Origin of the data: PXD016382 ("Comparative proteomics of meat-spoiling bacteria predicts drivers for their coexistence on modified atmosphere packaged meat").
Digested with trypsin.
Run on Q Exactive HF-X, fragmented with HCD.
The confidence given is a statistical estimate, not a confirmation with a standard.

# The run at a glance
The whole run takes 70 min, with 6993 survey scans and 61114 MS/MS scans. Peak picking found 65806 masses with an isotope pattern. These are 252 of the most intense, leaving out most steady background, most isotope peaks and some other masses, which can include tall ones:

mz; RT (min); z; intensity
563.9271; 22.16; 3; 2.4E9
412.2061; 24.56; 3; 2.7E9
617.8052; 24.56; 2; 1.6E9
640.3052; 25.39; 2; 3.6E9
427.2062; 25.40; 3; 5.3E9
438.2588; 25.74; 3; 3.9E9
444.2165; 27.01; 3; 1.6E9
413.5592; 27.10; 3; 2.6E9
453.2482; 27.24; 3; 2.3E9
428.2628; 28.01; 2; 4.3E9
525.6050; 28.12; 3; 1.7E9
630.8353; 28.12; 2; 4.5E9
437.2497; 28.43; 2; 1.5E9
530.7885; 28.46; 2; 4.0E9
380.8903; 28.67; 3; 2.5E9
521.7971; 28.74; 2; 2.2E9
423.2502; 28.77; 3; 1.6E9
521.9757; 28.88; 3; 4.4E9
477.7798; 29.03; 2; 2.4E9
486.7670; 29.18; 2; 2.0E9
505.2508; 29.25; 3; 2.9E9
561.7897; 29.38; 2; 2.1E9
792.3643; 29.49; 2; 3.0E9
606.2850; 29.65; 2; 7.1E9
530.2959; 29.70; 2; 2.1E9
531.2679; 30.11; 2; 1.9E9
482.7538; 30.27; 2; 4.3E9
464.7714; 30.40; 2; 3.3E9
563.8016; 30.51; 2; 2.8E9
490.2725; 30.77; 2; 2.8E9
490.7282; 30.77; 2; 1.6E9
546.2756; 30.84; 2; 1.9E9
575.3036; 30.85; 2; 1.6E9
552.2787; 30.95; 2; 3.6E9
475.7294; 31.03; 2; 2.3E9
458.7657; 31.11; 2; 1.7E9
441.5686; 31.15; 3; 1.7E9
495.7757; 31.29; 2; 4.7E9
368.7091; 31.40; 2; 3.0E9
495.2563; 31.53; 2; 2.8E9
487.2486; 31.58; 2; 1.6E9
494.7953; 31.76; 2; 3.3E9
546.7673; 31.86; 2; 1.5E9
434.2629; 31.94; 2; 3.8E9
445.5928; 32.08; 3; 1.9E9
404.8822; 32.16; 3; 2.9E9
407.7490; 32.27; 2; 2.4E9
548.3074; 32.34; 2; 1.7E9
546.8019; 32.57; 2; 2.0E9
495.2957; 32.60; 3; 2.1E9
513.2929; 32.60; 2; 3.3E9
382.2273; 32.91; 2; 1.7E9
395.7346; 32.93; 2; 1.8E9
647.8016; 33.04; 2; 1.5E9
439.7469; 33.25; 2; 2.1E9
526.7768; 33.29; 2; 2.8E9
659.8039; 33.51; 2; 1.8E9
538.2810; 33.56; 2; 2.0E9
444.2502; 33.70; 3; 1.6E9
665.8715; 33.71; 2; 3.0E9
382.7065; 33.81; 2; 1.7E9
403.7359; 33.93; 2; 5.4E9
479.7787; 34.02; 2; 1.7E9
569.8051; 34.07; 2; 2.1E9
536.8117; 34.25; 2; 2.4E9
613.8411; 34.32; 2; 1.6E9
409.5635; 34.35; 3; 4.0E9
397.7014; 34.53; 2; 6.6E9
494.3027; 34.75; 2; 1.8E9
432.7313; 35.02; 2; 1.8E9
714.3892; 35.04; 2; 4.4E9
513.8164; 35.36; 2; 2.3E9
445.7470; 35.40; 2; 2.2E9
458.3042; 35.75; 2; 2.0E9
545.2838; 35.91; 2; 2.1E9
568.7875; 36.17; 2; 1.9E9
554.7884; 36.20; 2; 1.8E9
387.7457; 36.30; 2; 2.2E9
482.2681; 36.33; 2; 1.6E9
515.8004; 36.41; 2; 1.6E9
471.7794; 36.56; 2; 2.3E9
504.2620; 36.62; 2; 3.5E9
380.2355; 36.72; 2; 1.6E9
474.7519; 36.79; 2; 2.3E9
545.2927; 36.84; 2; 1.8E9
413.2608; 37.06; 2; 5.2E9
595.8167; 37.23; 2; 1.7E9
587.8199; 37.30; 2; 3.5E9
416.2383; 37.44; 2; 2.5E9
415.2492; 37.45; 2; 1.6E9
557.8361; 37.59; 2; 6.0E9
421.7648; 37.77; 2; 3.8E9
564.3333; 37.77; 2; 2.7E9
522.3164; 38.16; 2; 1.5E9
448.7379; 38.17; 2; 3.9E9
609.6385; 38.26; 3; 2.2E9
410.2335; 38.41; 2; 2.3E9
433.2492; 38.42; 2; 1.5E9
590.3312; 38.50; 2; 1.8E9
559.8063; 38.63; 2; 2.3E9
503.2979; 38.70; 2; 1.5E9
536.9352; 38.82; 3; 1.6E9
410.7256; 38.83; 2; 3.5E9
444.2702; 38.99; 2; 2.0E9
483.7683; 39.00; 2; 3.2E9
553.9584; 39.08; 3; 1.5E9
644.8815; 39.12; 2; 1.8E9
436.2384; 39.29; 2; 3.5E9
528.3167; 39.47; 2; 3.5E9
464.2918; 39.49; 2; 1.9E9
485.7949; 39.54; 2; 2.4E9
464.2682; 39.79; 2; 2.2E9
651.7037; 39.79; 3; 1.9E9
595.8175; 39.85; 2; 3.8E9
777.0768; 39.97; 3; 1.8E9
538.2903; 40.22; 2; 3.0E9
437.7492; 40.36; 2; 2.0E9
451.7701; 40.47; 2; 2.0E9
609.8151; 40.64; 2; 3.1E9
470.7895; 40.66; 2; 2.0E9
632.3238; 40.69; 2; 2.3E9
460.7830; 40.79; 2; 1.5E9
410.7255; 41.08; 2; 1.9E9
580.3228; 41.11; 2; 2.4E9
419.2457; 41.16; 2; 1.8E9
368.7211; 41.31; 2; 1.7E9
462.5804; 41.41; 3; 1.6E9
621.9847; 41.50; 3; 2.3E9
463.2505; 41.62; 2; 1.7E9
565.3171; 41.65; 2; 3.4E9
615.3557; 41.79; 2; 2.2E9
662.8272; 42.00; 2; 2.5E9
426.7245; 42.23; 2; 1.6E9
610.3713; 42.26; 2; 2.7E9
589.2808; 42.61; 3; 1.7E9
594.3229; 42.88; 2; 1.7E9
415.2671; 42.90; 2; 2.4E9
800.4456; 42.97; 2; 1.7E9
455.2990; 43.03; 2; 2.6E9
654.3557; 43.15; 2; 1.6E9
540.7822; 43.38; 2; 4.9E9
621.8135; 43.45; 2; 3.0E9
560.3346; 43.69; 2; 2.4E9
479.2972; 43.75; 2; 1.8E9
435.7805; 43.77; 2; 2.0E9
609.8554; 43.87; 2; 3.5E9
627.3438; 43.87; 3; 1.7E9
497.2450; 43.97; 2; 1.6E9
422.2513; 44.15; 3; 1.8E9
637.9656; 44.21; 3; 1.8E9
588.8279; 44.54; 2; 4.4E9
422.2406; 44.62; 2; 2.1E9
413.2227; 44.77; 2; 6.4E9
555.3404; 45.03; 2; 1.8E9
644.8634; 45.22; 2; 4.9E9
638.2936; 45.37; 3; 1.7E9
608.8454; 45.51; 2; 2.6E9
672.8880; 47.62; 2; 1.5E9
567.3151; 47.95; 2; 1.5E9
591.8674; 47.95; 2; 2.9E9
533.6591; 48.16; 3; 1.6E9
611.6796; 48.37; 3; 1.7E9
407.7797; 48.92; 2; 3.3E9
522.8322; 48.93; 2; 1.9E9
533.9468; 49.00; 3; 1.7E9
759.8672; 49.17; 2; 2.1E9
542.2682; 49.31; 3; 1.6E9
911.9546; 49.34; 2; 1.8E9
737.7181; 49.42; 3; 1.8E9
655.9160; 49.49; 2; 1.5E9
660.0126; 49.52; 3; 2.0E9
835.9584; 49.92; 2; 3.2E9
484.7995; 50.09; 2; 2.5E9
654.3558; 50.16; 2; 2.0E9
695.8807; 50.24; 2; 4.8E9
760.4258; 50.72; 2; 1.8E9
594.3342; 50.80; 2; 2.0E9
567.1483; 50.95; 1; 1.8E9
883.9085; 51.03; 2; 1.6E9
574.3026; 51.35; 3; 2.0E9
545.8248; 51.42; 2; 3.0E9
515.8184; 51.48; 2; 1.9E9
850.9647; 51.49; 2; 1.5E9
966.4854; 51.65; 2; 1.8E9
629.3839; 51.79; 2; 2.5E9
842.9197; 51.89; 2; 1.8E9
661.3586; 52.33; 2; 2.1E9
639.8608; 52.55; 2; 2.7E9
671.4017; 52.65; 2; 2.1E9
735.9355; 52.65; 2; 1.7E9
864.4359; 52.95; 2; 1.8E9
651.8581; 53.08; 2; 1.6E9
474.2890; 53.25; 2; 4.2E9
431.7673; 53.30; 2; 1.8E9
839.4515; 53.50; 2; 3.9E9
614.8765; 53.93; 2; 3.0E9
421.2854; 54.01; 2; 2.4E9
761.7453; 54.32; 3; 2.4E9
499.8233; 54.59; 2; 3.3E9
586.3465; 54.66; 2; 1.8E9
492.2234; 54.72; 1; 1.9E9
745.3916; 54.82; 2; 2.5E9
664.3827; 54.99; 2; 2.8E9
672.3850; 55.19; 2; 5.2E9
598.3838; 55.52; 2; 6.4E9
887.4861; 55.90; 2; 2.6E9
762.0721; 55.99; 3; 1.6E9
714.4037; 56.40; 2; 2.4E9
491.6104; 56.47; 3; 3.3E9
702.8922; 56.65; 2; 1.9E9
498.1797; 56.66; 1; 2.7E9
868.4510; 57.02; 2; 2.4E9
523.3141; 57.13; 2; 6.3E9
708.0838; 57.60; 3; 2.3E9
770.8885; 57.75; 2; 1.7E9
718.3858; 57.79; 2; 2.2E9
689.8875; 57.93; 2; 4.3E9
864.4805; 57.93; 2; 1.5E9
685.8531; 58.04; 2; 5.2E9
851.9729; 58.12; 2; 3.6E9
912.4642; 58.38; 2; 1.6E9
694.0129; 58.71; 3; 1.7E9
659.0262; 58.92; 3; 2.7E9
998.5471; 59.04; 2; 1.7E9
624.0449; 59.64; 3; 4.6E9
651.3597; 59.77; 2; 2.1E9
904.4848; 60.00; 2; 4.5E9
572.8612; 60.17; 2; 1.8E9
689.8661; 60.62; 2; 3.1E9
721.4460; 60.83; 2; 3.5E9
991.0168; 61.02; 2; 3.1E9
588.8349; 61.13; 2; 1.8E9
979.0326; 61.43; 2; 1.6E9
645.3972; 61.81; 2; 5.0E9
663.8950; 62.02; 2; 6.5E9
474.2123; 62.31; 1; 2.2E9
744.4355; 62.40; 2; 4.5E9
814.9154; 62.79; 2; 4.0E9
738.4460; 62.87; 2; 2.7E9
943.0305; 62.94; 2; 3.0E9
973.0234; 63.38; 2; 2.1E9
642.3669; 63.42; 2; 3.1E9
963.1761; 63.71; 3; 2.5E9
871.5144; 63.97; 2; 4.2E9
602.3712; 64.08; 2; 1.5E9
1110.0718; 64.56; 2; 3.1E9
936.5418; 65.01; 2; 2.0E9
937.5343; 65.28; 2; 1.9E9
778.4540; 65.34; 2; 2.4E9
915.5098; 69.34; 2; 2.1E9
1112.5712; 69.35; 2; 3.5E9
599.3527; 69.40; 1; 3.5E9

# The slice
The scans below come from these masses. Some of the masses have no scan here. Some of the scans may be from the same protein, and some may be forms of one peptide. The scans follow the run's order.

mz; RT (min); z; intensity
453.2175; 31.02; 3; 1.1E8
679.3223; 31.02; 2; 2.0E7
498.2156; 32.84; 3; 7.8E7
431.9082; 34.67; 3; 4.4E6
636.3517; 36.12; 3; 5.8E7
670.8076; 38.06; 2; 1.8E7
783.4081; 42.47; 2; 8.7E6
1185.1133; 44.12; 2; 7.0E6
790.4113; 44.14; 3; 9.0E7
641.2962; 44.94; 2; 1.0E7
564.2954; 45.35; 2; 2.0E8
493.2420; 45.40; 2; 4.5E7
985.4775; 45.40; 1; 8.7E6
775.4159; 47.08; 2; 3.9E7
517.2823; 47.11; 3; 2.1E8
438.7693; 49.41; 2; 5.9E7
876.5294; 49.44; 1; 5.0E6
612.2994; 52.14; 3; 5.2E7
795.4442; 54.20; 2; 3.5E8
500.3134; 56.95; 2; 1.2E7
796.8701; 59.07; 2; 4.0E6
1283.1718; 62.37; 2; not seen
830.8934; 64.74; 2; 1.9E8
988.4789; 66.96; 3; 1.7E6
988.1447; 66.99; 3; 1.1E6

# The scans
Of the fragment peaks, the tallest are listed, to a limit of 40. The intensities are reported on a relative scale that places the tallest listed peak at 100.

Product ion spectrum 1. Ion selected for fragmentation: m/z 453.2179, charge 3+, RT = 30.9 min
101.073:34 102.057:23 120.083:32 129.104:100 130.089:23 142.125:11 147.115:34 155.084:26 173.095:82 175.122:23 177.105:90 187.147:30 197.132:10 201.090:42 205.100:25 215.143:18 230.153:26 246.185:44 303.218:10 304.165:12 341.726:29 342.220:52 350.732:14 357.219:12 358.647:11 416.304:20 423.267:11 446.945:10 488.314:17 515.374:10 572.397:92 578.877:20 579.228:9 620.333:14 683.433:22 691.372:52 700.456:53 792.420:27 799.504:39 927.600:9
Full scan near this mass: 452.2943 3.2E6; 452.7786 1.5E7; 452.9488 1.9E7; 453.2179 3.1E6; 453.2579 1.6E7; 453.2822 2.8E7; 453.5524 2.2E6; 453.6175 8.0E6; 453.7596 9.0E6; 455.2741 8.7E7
Ion assignments: a1 101.07 | y1 175.12 | y3-H2O^2 201.09 | y2 304.17 | y5^2 358.65 | y4 579.23
Assignment: QATDIIHC[Carbamidomethyl]DER
Assignment confidence: good

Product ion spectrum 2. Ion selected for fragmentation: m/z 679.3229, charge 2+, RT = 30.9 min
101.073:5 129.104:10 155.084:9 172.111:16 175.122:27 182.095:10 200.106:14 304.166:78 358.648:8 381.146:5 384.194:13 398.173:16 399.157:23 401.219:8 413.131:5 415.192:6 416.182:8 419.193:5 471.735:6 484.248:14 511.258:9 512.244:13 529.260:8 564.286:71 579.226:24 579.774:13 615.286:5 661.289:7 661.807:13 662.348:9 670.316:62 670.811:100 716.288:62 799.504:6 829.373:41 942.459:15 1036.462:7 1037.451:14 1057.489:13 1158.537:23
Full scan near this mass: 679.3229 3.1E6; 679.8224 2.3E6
Same neutral mass as scan 1, at another charge and at about the same time. The peaks in common include that scan's y1, y2, y4 and y5^2.
Ion assignments: a1 101.07 | a2 172.11 | y1 175.12 | b2-H2O 182.10 | b2 200.11 | y2 304.17 | y5^2 358.65 | b4-H2O 398.17 | b4-NH3 399.16 | int HC[Carbamidomethyl]D 413.13 | y6^2 415.19 | b4 416.18 | y3 419.19 | y7^2 471.74 | b5-H2O 511.26 | b5-NH3 512.24 | y4 579.23 | y9^2 579.77 | y10^2 615.29 | p-H2O^2 670.32 | p-NH3^2 670.81 | y5 716.29 | y6 829.37 | y7 942.46 | b9-H2O 1036.46 | b9-NH3 1037.45 | y8 1057.49 | y9 1158.54
Assignment: QATDIIHC[Carbamidomethyl]DER
Assignment confidence: firm

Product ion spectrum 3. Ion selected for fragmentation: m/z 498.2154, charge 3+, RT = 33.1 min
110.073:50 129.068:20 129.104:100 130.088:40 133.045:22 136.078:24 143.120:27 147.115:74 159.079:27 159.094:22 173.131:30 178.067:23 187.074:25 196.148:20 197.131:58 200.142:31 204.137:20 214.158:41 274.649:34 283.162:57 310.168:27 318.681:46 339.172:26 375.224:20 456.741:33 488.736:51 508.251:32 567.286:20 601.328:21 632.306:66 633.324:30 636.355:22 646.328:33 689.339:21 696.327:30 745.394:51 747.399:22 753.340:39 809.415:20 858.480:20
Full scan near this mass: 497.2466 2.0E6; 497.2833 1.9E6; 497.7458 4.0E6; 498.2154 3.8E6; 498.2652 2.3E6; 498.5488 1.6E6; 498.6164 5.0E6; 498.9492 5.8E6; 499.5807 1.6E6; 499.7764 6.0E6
Ion assignments: immonium H 110.07 | y1-NH3 130.09 | a1 133.05 | y1 147.12 | immonium W 159.09 | y5 646.33
Assignment: C[Carbamidomethyl]QFC[Carbamidomethyl]HNPDTWK
Assignment confidence: tentative

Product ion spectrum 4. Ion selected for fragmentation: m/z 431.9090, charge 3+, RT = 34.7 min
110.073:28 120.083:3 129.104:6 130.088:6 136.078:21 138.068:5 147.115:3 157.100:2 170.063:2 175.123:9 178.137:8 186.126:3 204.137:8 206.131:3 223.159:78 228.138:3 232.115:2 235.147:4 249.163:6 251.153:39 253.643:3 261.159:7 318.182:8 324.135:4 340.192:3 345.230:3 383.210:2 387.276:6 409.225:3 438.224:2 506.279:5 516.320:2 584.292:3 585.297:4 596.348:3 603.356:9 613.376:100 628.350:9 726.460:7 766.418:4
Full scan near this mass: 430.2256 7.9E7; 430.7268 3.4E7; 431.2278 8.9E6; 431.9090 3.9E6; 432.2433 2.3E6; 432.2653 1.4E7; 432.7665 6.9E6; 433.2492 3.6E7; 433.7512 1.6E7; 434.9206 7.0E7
Ion assignments: immonium H 110.07 | y3 345.23 | y7^2 383.21 | y6 628.35
Assignment: TTLNVHPADGIR
Assignment confidence: fair

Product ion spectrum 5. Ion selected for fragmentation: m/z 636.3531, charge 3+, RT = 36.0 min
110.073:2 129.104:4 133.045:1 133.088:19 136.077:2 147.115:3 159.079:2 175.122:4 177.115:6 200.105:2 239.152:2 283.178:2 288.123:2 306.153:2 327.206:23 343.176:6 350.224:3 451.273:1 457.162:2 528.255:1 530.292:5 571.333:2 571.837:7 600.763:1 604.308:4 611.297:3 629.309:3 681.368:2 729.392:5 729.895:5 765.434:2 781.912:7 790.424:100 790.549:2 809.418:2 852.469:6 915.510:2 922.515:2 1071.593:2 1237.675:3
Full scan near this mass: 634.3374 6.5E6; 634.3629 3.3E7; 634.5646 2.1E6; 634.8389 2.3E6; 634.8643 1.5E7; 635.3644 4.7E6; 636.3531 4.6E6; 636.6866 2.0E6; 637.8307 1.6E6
Ion assignments: no ion series assigned
Assignment: no peptide assigned

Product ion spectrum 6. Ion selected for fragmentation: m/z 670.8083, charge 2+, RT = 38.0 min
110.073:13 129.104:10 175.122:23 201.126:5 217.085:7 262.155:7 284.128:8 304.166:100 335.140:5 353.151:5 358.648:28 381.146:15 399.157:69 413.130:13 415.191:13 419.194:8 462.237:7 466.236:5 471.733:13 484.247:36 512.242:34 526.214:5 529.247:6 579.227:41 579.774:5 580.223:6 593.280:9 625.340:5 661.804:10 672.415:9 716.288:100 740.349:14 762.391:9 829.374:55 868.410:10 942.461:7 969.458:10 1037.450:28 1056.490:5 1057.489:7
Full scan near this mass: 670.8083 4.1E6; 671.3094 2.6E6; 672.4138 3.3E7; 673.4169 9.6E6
Compared with scan 2, the neutral mass is about 17.03 Da lighter. Shared peaks include that scan's y5, y5^2, y6, y6^2, y7, y7^2, y8 and y9^2. Moved by the same mass: scan 2's b4 to 399.16.
Ion assignments: immonium H 110.07 | y1 175.12 | int TD 217.09 | b3 284.13 | y2 304.17 | y5^2 358.65 | b4-H2O 381.15 | b4 399.16 | int HC[Carbamidomethyl]D 413.13 | y6^2 415.19 | y3 419.19 | y7^2 471.73 | a5 484.25 | b5 512.24 | int IHC[Carbamidomethyl]D 526.21 | y8^2 529.25 | y4 579.23 | y9^2 579.77 | p-H2O^2 661.80 | y5 716.29 | b7 762.39 | y6 829.37 | y7 942.46 | b9 1037.45 | y8 1057.49
Assignment: [Gln->pyro-Glu]-QATDIIHC[Carbamidomethyl]DER
Assignment confidence: firm

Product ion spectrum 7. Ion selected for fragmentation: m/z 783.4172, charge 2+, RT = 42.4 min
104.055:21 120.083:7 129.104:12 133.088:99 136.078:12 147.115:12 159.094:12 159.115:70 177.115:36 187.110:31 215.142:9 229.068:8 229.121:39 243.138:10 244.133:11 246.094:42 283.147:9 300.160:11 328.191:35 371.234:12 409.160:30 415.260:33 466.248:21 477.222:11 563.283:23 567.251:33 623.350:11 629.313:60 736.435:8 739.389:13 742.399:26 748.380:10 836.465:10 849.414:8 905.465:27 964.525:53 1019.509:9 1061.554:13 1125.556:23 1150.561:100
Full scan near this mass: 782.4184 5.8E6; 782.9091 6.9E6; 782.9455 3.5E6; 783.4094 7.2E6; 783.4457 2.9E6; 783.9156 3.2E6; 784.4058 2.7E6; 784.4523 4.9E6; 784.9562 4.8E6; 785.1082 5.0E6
Ion assignments: immonium M 104.06 | y1-H2O 129.10 | immonium Y 136.08 | y1 147.12 | b2 229.12 | b3 328.19 | y9^2 563.28 | y9-CH4SO 1061.55 | y9 1125.56
Assignment: VEVLPYHTM[Oxidation]GLYK
Assignment confidence: good

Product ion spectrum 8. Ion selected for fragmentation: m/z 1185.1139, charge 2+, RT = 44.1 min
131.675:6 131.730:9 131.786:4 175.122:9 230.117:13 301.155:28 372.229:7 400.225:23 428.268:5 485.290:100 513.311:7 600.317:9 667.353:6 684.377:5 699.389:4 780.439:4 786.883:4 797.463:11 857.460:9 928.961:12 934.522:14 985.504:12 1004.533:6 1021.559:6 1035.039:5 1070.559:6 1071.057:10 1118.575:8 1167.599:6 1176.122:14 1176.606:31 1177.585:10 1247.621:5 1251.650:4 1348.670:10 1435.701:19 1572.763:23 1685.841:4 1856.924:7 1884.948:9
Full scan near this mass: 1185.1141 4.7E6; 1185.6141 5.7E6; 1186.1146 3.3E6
Ion assignments: y1 175.12 | b2 230.12 | b3 301.16 | a4 372.23 | b4 400.23 | y4 428.27 | y5 485.29 | b5 513.31 | y6 600.32 | b7-NH3 667.35 | b7 684.38 | y7 699.39 | b8-NH3 780.44 | y15^2 786.88 | b8 797.46 | y9 857.46 | y18^2 928.96 | b9 934.52 | y19^2 985.50 | y10 1004.53 | b10 1021.56 | y20^2 1035.04 | y21^2 1070.56 | y21^2+i 1071.06 | y11 1118.58 | p-NH3^2 1176.61 | y12 1247.62 | b12 1251.65 | y13 1348.67 | y14 1435.70 | y15 1572.76 | y16 1685.84 | y18 1856.92 | b18 1884.95
Assignment: TQAVIGNIHSTENFGTVDGPGVR
Assignment confidence: firm

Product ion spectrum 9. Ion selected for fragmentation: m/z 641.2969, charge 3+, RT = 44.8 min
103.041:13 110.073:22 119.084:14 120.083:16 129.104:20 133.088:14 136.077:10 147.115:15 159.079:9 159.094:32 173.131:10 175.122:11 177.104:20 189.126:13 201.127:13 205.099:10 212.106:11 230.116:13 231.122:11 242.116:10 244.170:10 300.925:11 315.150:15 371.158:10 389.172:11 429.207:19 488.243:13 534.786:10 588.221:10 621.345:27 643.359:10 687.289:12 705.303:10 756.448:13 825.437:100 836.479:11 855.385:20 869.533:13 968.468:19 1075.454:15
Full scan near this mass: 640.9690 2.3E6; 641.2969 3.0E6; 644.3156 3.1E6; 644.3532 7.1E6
Ion assignments: immonium H 110.07 | immonium F 120.08 | y1 147.12 | b2-H2O 212.11 | b2 230.12
Assignment: TQEEFHEAMDLASFHK with an M+2 precursor
Assignment confidence: speculative

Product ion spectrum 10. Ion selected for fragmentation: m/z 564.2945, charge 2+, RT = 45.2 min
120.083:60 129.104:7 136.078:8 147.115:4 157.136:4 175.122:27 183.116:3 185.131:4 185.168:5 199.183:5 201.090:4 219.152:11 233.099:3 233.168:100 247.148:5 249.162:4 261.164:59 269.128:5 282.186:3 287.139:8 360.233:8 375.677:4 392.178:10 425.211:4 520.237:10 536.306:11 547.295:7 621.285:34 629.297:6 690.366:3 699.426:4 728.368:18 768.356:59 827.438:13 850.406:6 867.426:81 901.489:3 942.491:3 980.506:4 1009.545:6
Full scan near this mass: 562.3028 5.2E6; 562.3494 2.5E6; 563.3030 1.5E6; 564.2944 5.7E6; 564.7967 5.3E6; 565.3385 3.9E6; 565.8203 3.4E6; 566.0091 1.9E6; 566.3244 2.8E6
Ion assignments: immonium F 120.08 | y1 175.12 | int VF-CO 219.15 | a2 233.17 | int VF 247.15 | b2 261.16 | int TQG-H2O 269.13 | int TQG 287.14 | b3 360.23 | y6-H2O^2 375.68 | y3 392.18 | y7-H2O^2 425.21 | y4 520.24 | y5 621.29 | y6 768.36 | y7-NH3 850.41 | y7 867.43 | y8 980.51
Assignment: FIVFTQGC[Carbamidomethyl]R
Assignment confidence: firm

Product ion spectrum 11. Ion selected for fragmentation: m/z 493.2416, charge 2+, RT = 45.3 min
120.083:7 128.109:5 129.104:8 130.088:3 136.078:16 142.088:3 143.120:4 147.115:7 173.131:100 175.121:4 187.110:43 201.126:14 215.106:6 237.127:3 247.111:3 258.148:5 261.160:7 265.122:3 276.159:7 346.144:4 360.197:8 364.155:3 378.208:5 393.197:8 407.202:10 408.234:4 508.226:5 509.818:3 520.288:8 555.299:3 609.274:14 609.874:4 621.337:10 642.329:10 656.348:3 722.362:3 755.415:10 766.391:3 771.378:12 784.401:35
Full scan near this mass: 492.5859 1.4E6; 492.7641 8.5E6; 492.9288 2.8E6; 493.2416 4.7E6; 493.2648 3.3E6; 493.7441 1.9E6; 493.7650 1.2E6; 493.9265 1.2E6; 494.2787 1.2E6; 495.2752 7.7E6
Ion assignments: immonium F 120.08 | y1-H2O 129.10 | y1-NH3 130.09 | y1 147.12 | a2 187.11 | b2 215.11 | y2 261.16 | int DTF-H2O 346.14 | int DTF 364.16 | y3 408.23 | y4 555.30 | y5 656.35 | y6 771.38
Assignment: DVDTFFNK
Assignment confidence: firm
Probable second peptide in the scan: GADRIELITDSMR (3+), giving y1 175.12 | y3 393.20 | y4 508.23 | y5 609.27 | b6 642.33 | y6 722.36 | b7 755.42

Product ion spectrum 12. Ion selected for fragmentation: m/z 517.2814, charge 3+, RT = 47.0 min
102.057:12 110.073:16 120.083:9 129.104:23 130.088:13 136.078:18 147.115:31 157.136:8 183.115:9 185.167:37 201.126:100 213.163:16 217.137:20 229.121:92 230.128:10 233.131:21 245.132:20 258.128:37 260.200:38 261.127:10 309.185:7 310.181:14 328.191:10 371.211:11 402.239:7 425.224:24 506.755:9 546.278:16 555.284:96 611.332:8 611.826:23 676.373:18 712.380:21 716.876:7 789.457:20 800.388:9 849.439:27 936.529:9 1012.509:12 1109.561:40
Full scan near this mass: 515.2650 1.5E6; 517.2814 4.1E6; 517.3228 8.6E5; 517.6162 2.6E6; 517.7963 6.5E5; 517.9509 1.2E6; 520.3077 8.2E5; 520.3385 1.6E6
Compared with scan 7, the neutral mass is about 16.00 Da lighter. The peaks in common include scan 7's b2, b3 and y1. Shifted by that mass, divided by the ion's charge: that scan's y9 to 1109.56, y9^2 to 555.28.
Ion assignments: immonium E 102.06 | immonium H 110.07 | y1-H2O 129.10 | y1-NH3 130.09 | immonium Y 136.08 | y1 147.12 | int VL-CO 185.17 | a2 201.13 | int VL 213.16 | b2 229.12 | int PY-CO 233.13 | int PY 261.13 | y2 310.18 | b3 328.19 | y7^2 425.22 | y8^2 506.76 | y9-H2O^2 546.28 | y9^2 555.28 | y5 611.33 | y10^2 611.83 | y6 712.38 | y12-H2O^2 716.88 | y7 849.44 | y8 1012.51 | y9 1109.56
Assignment: VEVLPYHTMGLYK
Assignment confidence: firm

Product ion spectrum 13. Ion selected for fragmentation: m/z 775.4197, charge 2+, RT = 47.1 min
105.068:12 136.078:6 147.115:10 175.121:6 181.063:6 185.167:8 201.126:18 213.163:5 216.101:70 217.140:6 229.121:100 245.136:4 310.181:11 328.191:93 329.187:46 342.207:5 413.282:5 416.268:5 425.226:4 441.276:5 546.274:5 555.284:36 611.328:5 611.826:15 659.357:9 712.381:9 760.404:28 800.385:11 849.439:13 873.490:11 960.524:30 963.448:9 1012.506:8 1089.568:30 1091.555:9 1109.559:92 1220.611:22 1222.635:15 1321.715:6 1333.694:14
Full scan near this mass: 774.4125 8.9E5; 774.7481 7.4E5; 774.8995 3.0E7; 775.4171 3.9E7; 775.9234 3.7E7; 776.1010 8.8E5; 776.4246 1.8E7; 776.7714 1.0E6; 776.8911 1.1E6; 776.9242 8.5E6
The same neutral mass as scan 12, in a different charge state and at about the same time. The peaks in common include that scan's y5, y6, y7, y7^2, y8, y9, y9^2 and y10^2.
Ion assignments: immonium Y 136.08 | y1 147.12 | int VL-CO 185.17 | a2 201.13 | int VL 213.16 | b2 229.12 | y2 310.18 | b3 328.19 | int EVL 342.21 | a4 413.28 | y7^2 425.23 | b4 441.28 | y9-H2O^2 546.27 | y9^2 555.28 | y5 611.33 | y10^2 611.83 | y6 712.38 | y7 849.44 | y8 1012.51 | y9-H2O 1091.56 | y9 1109.56 | y10 1222.64 | y11 1321.72
Assignment: VEVLPYHTMGLYK
Assignment confidence: firm
Probable second peptide in the scan: SQLMESITNEQLR (2+), giving y1 175.12 | b2 216.10 | b3 329.19 | y3 416.27 | y5 659.36 | y6 760.40 | y7 873.49 | y8 960.52 | y9 1089.57 | y10 1220.61 | y11 1333.69

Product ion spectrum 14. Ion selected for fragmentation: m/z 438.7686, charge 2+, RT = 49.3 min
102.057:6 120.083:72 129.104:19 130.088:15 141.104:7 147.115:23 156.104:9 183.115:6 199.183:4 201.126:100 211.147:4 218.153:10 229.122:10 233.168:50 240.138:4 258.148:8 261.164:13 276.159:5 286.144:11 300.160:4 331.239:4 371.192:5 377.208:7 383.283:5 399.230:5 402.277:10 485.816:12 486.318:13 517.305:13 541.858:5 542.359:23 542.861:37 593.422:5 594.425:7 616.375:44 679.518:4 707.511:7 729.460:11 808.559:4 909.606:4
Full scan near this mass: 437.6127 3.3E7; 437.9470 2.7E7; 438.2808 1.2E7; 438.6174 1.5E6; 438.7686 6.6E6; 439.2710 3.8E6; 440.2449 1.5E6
Ion assignments: immonium F 120.08 | y1-H2O 129.10 | y1-NH3 130.09 | y1 147.12 | y2-NH3 201.13 | y2 218.15 | a2 233.17 | b2 261.16 | int VDA 286.14 | int DAL 300.16 | y3 331.24 | int LVDA 399.23 | y4 402.28 | y5 517.31 | y6 616.38 | y7 729.46
Assignment: FLVDALAK
Assignment confidence: firm

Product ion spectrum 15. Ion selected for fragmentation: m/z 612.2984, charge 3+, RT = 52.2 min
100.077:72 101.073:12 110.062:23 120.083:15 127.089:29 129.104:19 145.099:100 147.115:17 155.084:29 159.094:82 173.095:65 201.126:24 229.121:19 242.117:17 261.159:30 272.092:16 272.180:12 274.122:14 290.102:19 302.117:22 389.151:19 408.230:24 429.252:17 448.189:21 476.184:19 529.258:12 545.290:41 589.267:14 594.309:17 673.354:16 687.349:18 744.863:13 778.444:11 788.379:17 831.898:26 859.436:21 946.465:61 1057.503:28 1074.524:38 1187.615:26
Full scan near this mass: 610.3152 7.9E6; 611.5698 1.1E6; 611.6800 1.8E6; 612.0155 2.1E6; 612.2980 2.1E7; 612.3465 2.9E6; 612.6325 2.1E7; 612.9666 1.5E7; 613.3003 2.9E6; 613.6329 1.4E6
Ion assignments: immonium Q 101.07 | immonium F 120.08 | y1-H2O 129.10 | a2 145.10 | y1 147.12 | b2-H2O 155.08 | immonium W 159.09 | b2 173.10 | b3-H2O 242.12 | y2 261.16 | int SSD-H2O 272.09 | int SW 274.12 | int SSD 290.10 | int DW 302.12 | int SDW 389.15 | y3 408.23 | int SSDW 476.18 | y8-NH3^2 529.26 | y4 545.29 | y9^2 594.31 | y5 673.35 | y10^2 687.35 | y11^2 744.86 | y12^2 788.38 | y13^2 831.90 | y6 859.44 | y7 946.47 | y8-NH3 1057.50 | y8 1074.52 | y9 1187.62
Assignment: ATSSDWLQSWQHFNK
Assignment confidence: firm

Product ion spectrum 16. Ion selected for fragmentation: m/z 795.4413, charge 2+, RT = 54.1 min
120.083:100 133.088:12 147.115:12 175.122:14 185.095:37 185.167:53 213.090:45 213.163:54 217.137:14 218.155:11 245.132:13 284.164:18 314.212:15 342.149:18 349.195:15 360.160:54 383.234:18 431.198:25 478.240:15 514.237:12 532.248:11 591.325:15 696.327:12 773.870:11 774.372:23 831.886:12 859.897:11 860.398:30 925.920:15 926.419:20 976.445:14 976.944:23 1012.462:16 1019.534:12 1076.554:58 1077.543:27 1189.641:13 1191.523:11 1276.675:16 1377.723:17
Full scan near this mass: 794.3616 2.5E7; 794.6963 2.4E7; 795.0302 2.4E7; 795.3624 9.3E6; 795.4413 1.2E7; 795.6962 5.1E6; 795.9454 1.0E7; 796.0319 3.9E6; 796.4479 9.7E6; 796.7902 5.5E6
Ion assignments: y1 147.12 | a2 185.17 | b2 213.16 | y2 218.16 | b3 314.21 | y3 349.20 | b4-H2O 383.23 | y4 478.24 | y5 591.33 | y9 1019.53 | y10 1076.55 | y11 1189.64 | y12 1276.68 | y13 1377.72
Assignment: VLTSLGNSNILEMAK
Assignment confidence: firm

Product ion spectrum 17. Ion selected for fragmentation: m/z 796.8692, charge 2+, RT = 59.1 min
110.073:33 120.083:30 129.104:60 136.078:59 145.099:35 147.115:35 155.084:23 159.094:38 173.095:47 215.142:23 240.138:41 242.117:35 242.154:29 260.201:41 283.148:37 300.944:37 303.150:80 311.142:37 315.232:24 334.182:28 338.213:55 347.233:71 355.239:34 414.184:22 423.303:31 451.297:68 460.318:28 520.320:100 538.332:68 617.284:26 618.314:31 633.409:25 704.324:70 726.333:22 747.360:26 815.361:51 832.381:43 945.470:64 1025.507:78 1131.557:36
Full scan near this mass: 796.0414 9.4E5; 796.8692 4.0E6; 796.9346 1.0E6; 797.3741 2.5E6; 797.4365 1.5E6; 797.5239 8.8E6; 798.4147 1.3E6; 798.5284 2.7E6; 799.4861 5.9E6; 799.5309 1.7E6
Relative to scan 15, this peptide measures about 242.15 Da lighter. Recurring here: that scan's b2. Shifted by that mass: that scan's y4 to 303.15 (y2 here), y6 to 617.28 (y4 here), y7 to 704.32 (y5 here), y8 to 832.38 (y6 here), y9 to 945.47 (y7 here).
Ion assignments: immonium H 110.07 | immonium F 120.08 | a2 145.10 | b2-H2O 155.08 | immonium W 159.09 | b2 173.10 | b3-H2O 242.12 | y2 303.15 | y3-NH3 414.18 | y4 617.28 | y5 704.32 | y6-NH3 815.36 | y6 832.38 | y7 945.47 | y8 1131.56
Assignment: ATSSDWLQSWQHF
Assignment confidence: firm

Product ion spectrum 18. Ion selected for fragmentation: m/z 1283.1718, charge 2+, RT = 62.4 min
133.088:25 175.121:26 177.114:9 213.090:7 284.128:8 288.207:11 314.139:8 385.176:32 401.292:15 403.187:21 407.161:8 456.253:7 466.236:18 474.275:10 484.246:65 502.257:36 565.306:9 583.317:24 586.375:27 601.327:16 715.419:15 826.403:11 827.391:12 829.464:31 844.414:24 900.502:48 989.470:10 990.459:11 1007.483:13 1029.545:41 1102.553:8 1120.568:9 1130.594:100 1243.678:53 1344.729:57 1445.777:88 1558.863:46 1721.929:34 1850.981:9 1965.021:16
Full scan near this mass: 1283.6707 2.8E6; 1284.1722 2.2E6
Ion assignments: y1 175.12 | b3-H2O 284.13 | y2 288.21 | b4-H2O 385.18 | y3 401.29 | b4 403.19 | int NEY 407.16 | b5-H2O 484.25 | b5 502.26 | b6-H2O 583.32 | y5 586.38 | b6 601.33 | y6 715.42 | b8-H2O 826.40 | b8-NH3 827.39 | y7 829.46 | b8 844.41 | y8 900.50 | b9-H2O 989.47 | b9-NH3 990.46 | b9 1007.48 | y9 1029.55 | b10-H2O 1102.55 | b10 1120.57 | y10 1130.59 | y11 1243.68 | y12 1344.73 | y13 1445.78 | y14 1558.86 | y15 1721.93 | y16 1850.98 | y17 1965.02
Assignment: ATETVVNEYLTTLTEANEGQLIR
Assignment confidence: firm

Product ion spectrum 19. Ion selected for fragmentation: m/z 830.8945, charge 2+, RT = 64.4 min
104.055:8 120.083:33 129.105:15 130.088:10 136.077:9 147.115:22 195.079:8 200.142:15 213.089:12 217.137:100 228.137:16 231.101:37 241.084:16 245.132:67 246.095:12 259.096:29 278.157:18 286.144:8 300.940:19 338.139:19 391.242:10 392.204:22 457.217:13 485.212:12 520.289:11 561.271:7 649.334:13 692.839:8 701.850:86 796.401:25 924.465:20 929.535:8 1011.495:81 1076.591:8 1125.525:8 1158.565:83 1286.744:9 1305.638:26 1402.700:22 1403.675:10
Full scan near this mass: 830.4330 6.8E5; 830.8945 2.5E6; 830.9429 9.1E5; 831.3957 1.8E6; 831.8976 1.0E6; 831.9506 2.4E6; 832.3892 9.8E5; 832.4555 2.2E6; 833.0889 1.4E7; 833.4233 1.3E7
Ion assignments: immonium M 104.06 | immonium F 120.08 | y1-H2O 129.11 | y1-NH3 130.09 | y1 147.12 | int PF-CO 217.14 | a2 231.10 | b2-H2O 241.08 | int PF 245.13 | b2 259.10 | y2 278.16 | b3-H2O 338.14 | y3 391.24 | int PFF 392.20 | b4-H2O 485.21 | y4 520.29 | y5 649.33 | y11-H2O^2 692.84 | y11^2 701.85 | y6 796.40 | y7 924.47 | y8 1011.50 | y9 1158.57 | y10 1305.64 | y11 1402.70
Assignment: EEPFFSQFEELMK
Assignment confidence: firm

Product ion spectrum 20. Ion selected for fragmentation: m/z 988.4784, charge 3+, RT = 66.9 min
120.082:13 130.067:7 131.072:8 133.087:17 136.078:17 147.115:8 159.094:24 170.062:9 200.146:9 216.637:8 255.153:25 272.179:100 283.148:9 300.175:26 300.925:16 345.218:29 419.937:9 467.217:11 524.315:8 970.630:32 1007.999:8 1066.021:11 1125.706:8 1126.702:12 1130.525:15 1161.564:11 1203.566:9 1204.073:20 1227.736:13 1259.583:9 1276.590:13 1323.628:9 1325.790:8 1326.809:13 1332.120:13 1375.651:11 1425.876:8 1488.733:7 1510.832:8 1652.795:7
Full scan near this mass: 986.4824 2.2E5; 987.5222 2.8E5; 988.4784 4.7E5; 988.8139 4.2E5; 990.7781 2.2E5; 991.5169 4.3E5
Ion assignments: immonium F 120.08 | immonium Y 136.08 | y1 147.12 | immonium W 159.09 | a2 272.18 | b2 300.18 | y3 345.22 | y17^2 1008.00 | b9-H2O 1130.53 | y10 1161.56 | y20^2 1203.57 | y20^2+i 1204.07 | y11-NH3 1259.58 | y11 1276.59 | y22-NH3^2 1323.63 | y22^2 1332.12 | y12 1375.65 | y13 1488.73
Assignment: WIEQFEDSLYYLVDSGNEWKDPTK with an M+1 precursor
Assignment confidence: good

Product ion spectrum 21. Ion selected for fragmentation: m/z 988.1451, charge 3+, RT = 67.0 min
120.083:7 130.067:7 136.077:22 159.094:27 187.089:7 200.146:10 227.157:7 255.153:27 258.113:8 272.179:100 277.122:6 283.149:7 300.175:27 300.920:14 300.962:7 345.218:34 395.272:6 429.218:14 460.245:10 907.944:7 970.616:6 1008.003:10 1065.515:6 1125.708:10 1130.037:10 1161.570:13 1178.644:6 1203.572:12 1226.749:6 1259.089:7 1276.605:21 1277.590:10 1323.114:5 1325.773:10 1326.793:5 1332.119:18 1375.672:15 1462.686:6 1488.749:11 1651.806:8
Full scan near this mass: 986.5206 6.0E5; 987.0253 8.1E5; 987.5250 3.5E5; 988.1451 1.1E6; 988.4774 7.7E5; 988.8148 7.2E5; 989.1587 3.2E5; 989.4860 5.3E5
Ion assignments: immonium F 120.08 | immonium Y 136.08 | immonium W 159.09 | int EQ 258.11 | a2 272.18 | int FE 277.12 | b2 300.18 | y3 345.22 | b3 429.22 | y4 460.25 | y15^2 907.94 | y17^2 1008.00 | y18^2 1065.52 | y19^2 1130.04 | y10 1161.57 | y20^2 1203.57 | y21-NH3^2 1259.09 | y11 1276.61 | y22-H2O^2 1323.11 | y22^2 1332.12 | y12 1375.67 | y13 1488.75 | y14 1651.81
Assignment: WIEQFEDSLYYLVDSGNEWKDPTK
Assignment confidence: firm

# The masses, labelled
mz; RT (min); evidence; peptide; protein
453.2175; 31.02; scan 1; QATDIIHC[Carbamidomethyl]DER; menD
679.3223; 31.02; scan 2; QATDIIHC[Carbamidomethyl]DER; menD
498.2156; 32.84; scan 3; C[Carbamidomethyl]QFC[Carbamidomethyl]HNPDTWK (uncertain); pflA, if the peptide is right
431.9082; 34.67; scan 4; TTLNVHPADGIR (uncertain); Alpha-xylosidase (A0A7Z8D148), if the peptide is right
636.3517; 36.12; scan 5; unlabelled; -
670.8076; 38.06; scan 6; [Gln->pyro-Glu]-QATDIIHC[Carbamidomethyl]DER; menD
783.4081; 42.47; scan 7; VEVLPYHTM[Oxidation]GLYK; pflA
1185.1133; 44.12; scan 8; TQAVIGNIHSTENFGTVDGPGVR; pflA
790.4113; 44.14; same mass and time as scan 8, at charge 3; TQAVIGNIHSTENFGTVDGPGVR; pflA
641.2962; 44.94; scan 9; TQEEFHEAMDLASFHK with an M+2 precursor (only a guess); menD, if the peptide is right
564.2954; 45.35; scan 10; FIVFTQGC[Carbamidomethyl]R; pflA
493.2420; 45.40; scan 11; DVDTFFNK; menD
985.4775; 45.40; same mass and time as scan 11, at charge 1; DVDTFFNK; menD
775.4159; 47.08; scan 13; VEVLPYHTMGLYK; pflA
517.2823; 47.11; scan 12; VEVLPYHTMGLYK; pflA
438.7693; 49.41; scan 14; FLVDALAK; menD
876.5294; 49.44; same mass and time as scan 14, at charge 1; FLVDALAK; menD
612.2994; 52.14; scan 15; ATSSDWLQSWQHFNK; menD
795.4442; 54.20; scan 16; VLTSLGNSNILEMAK; pflA
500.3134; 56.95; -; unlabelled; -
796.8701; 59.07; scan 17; ATSSDWLQSWQHF; menD
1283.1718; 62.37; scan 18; ATETVVNEYLTTLTEANEGQLIR; menD
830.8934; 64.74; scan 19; EEPFFSQFEELMK; pflA
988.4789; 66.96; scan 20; WIEQFEDSLYYLVDSGNEWKDPTK with an M+1 precursor; menD
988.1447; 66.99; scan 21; WIEQFEDSLYYLVDSGNEWKDPTK; menD

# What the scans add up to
- Scans 1, 2, 6, 11, 14, 15, 17, 18, 20 and 21: 7 peptides of 2-succinyl-5-enolpyruvyl-6-hydroxy-3-cyclohexene-1-carboxylate synthase (menD, A0A7Z8CZF7). These scans cover residues 305-347, 352-389 and 411-418 of its 581 residues. Scan 9 may belong here too.
- Scans 7, 8, 10, 12, 13, 16 and 19: 5 peptides of Pyruvate formate-lyase-activating enzyme (pflA, A0A2R8A0A5). These scans cover residues 2-33, 115-127, 146-160 and 202-214 of its 252 residues. Scan 3 may belong here too.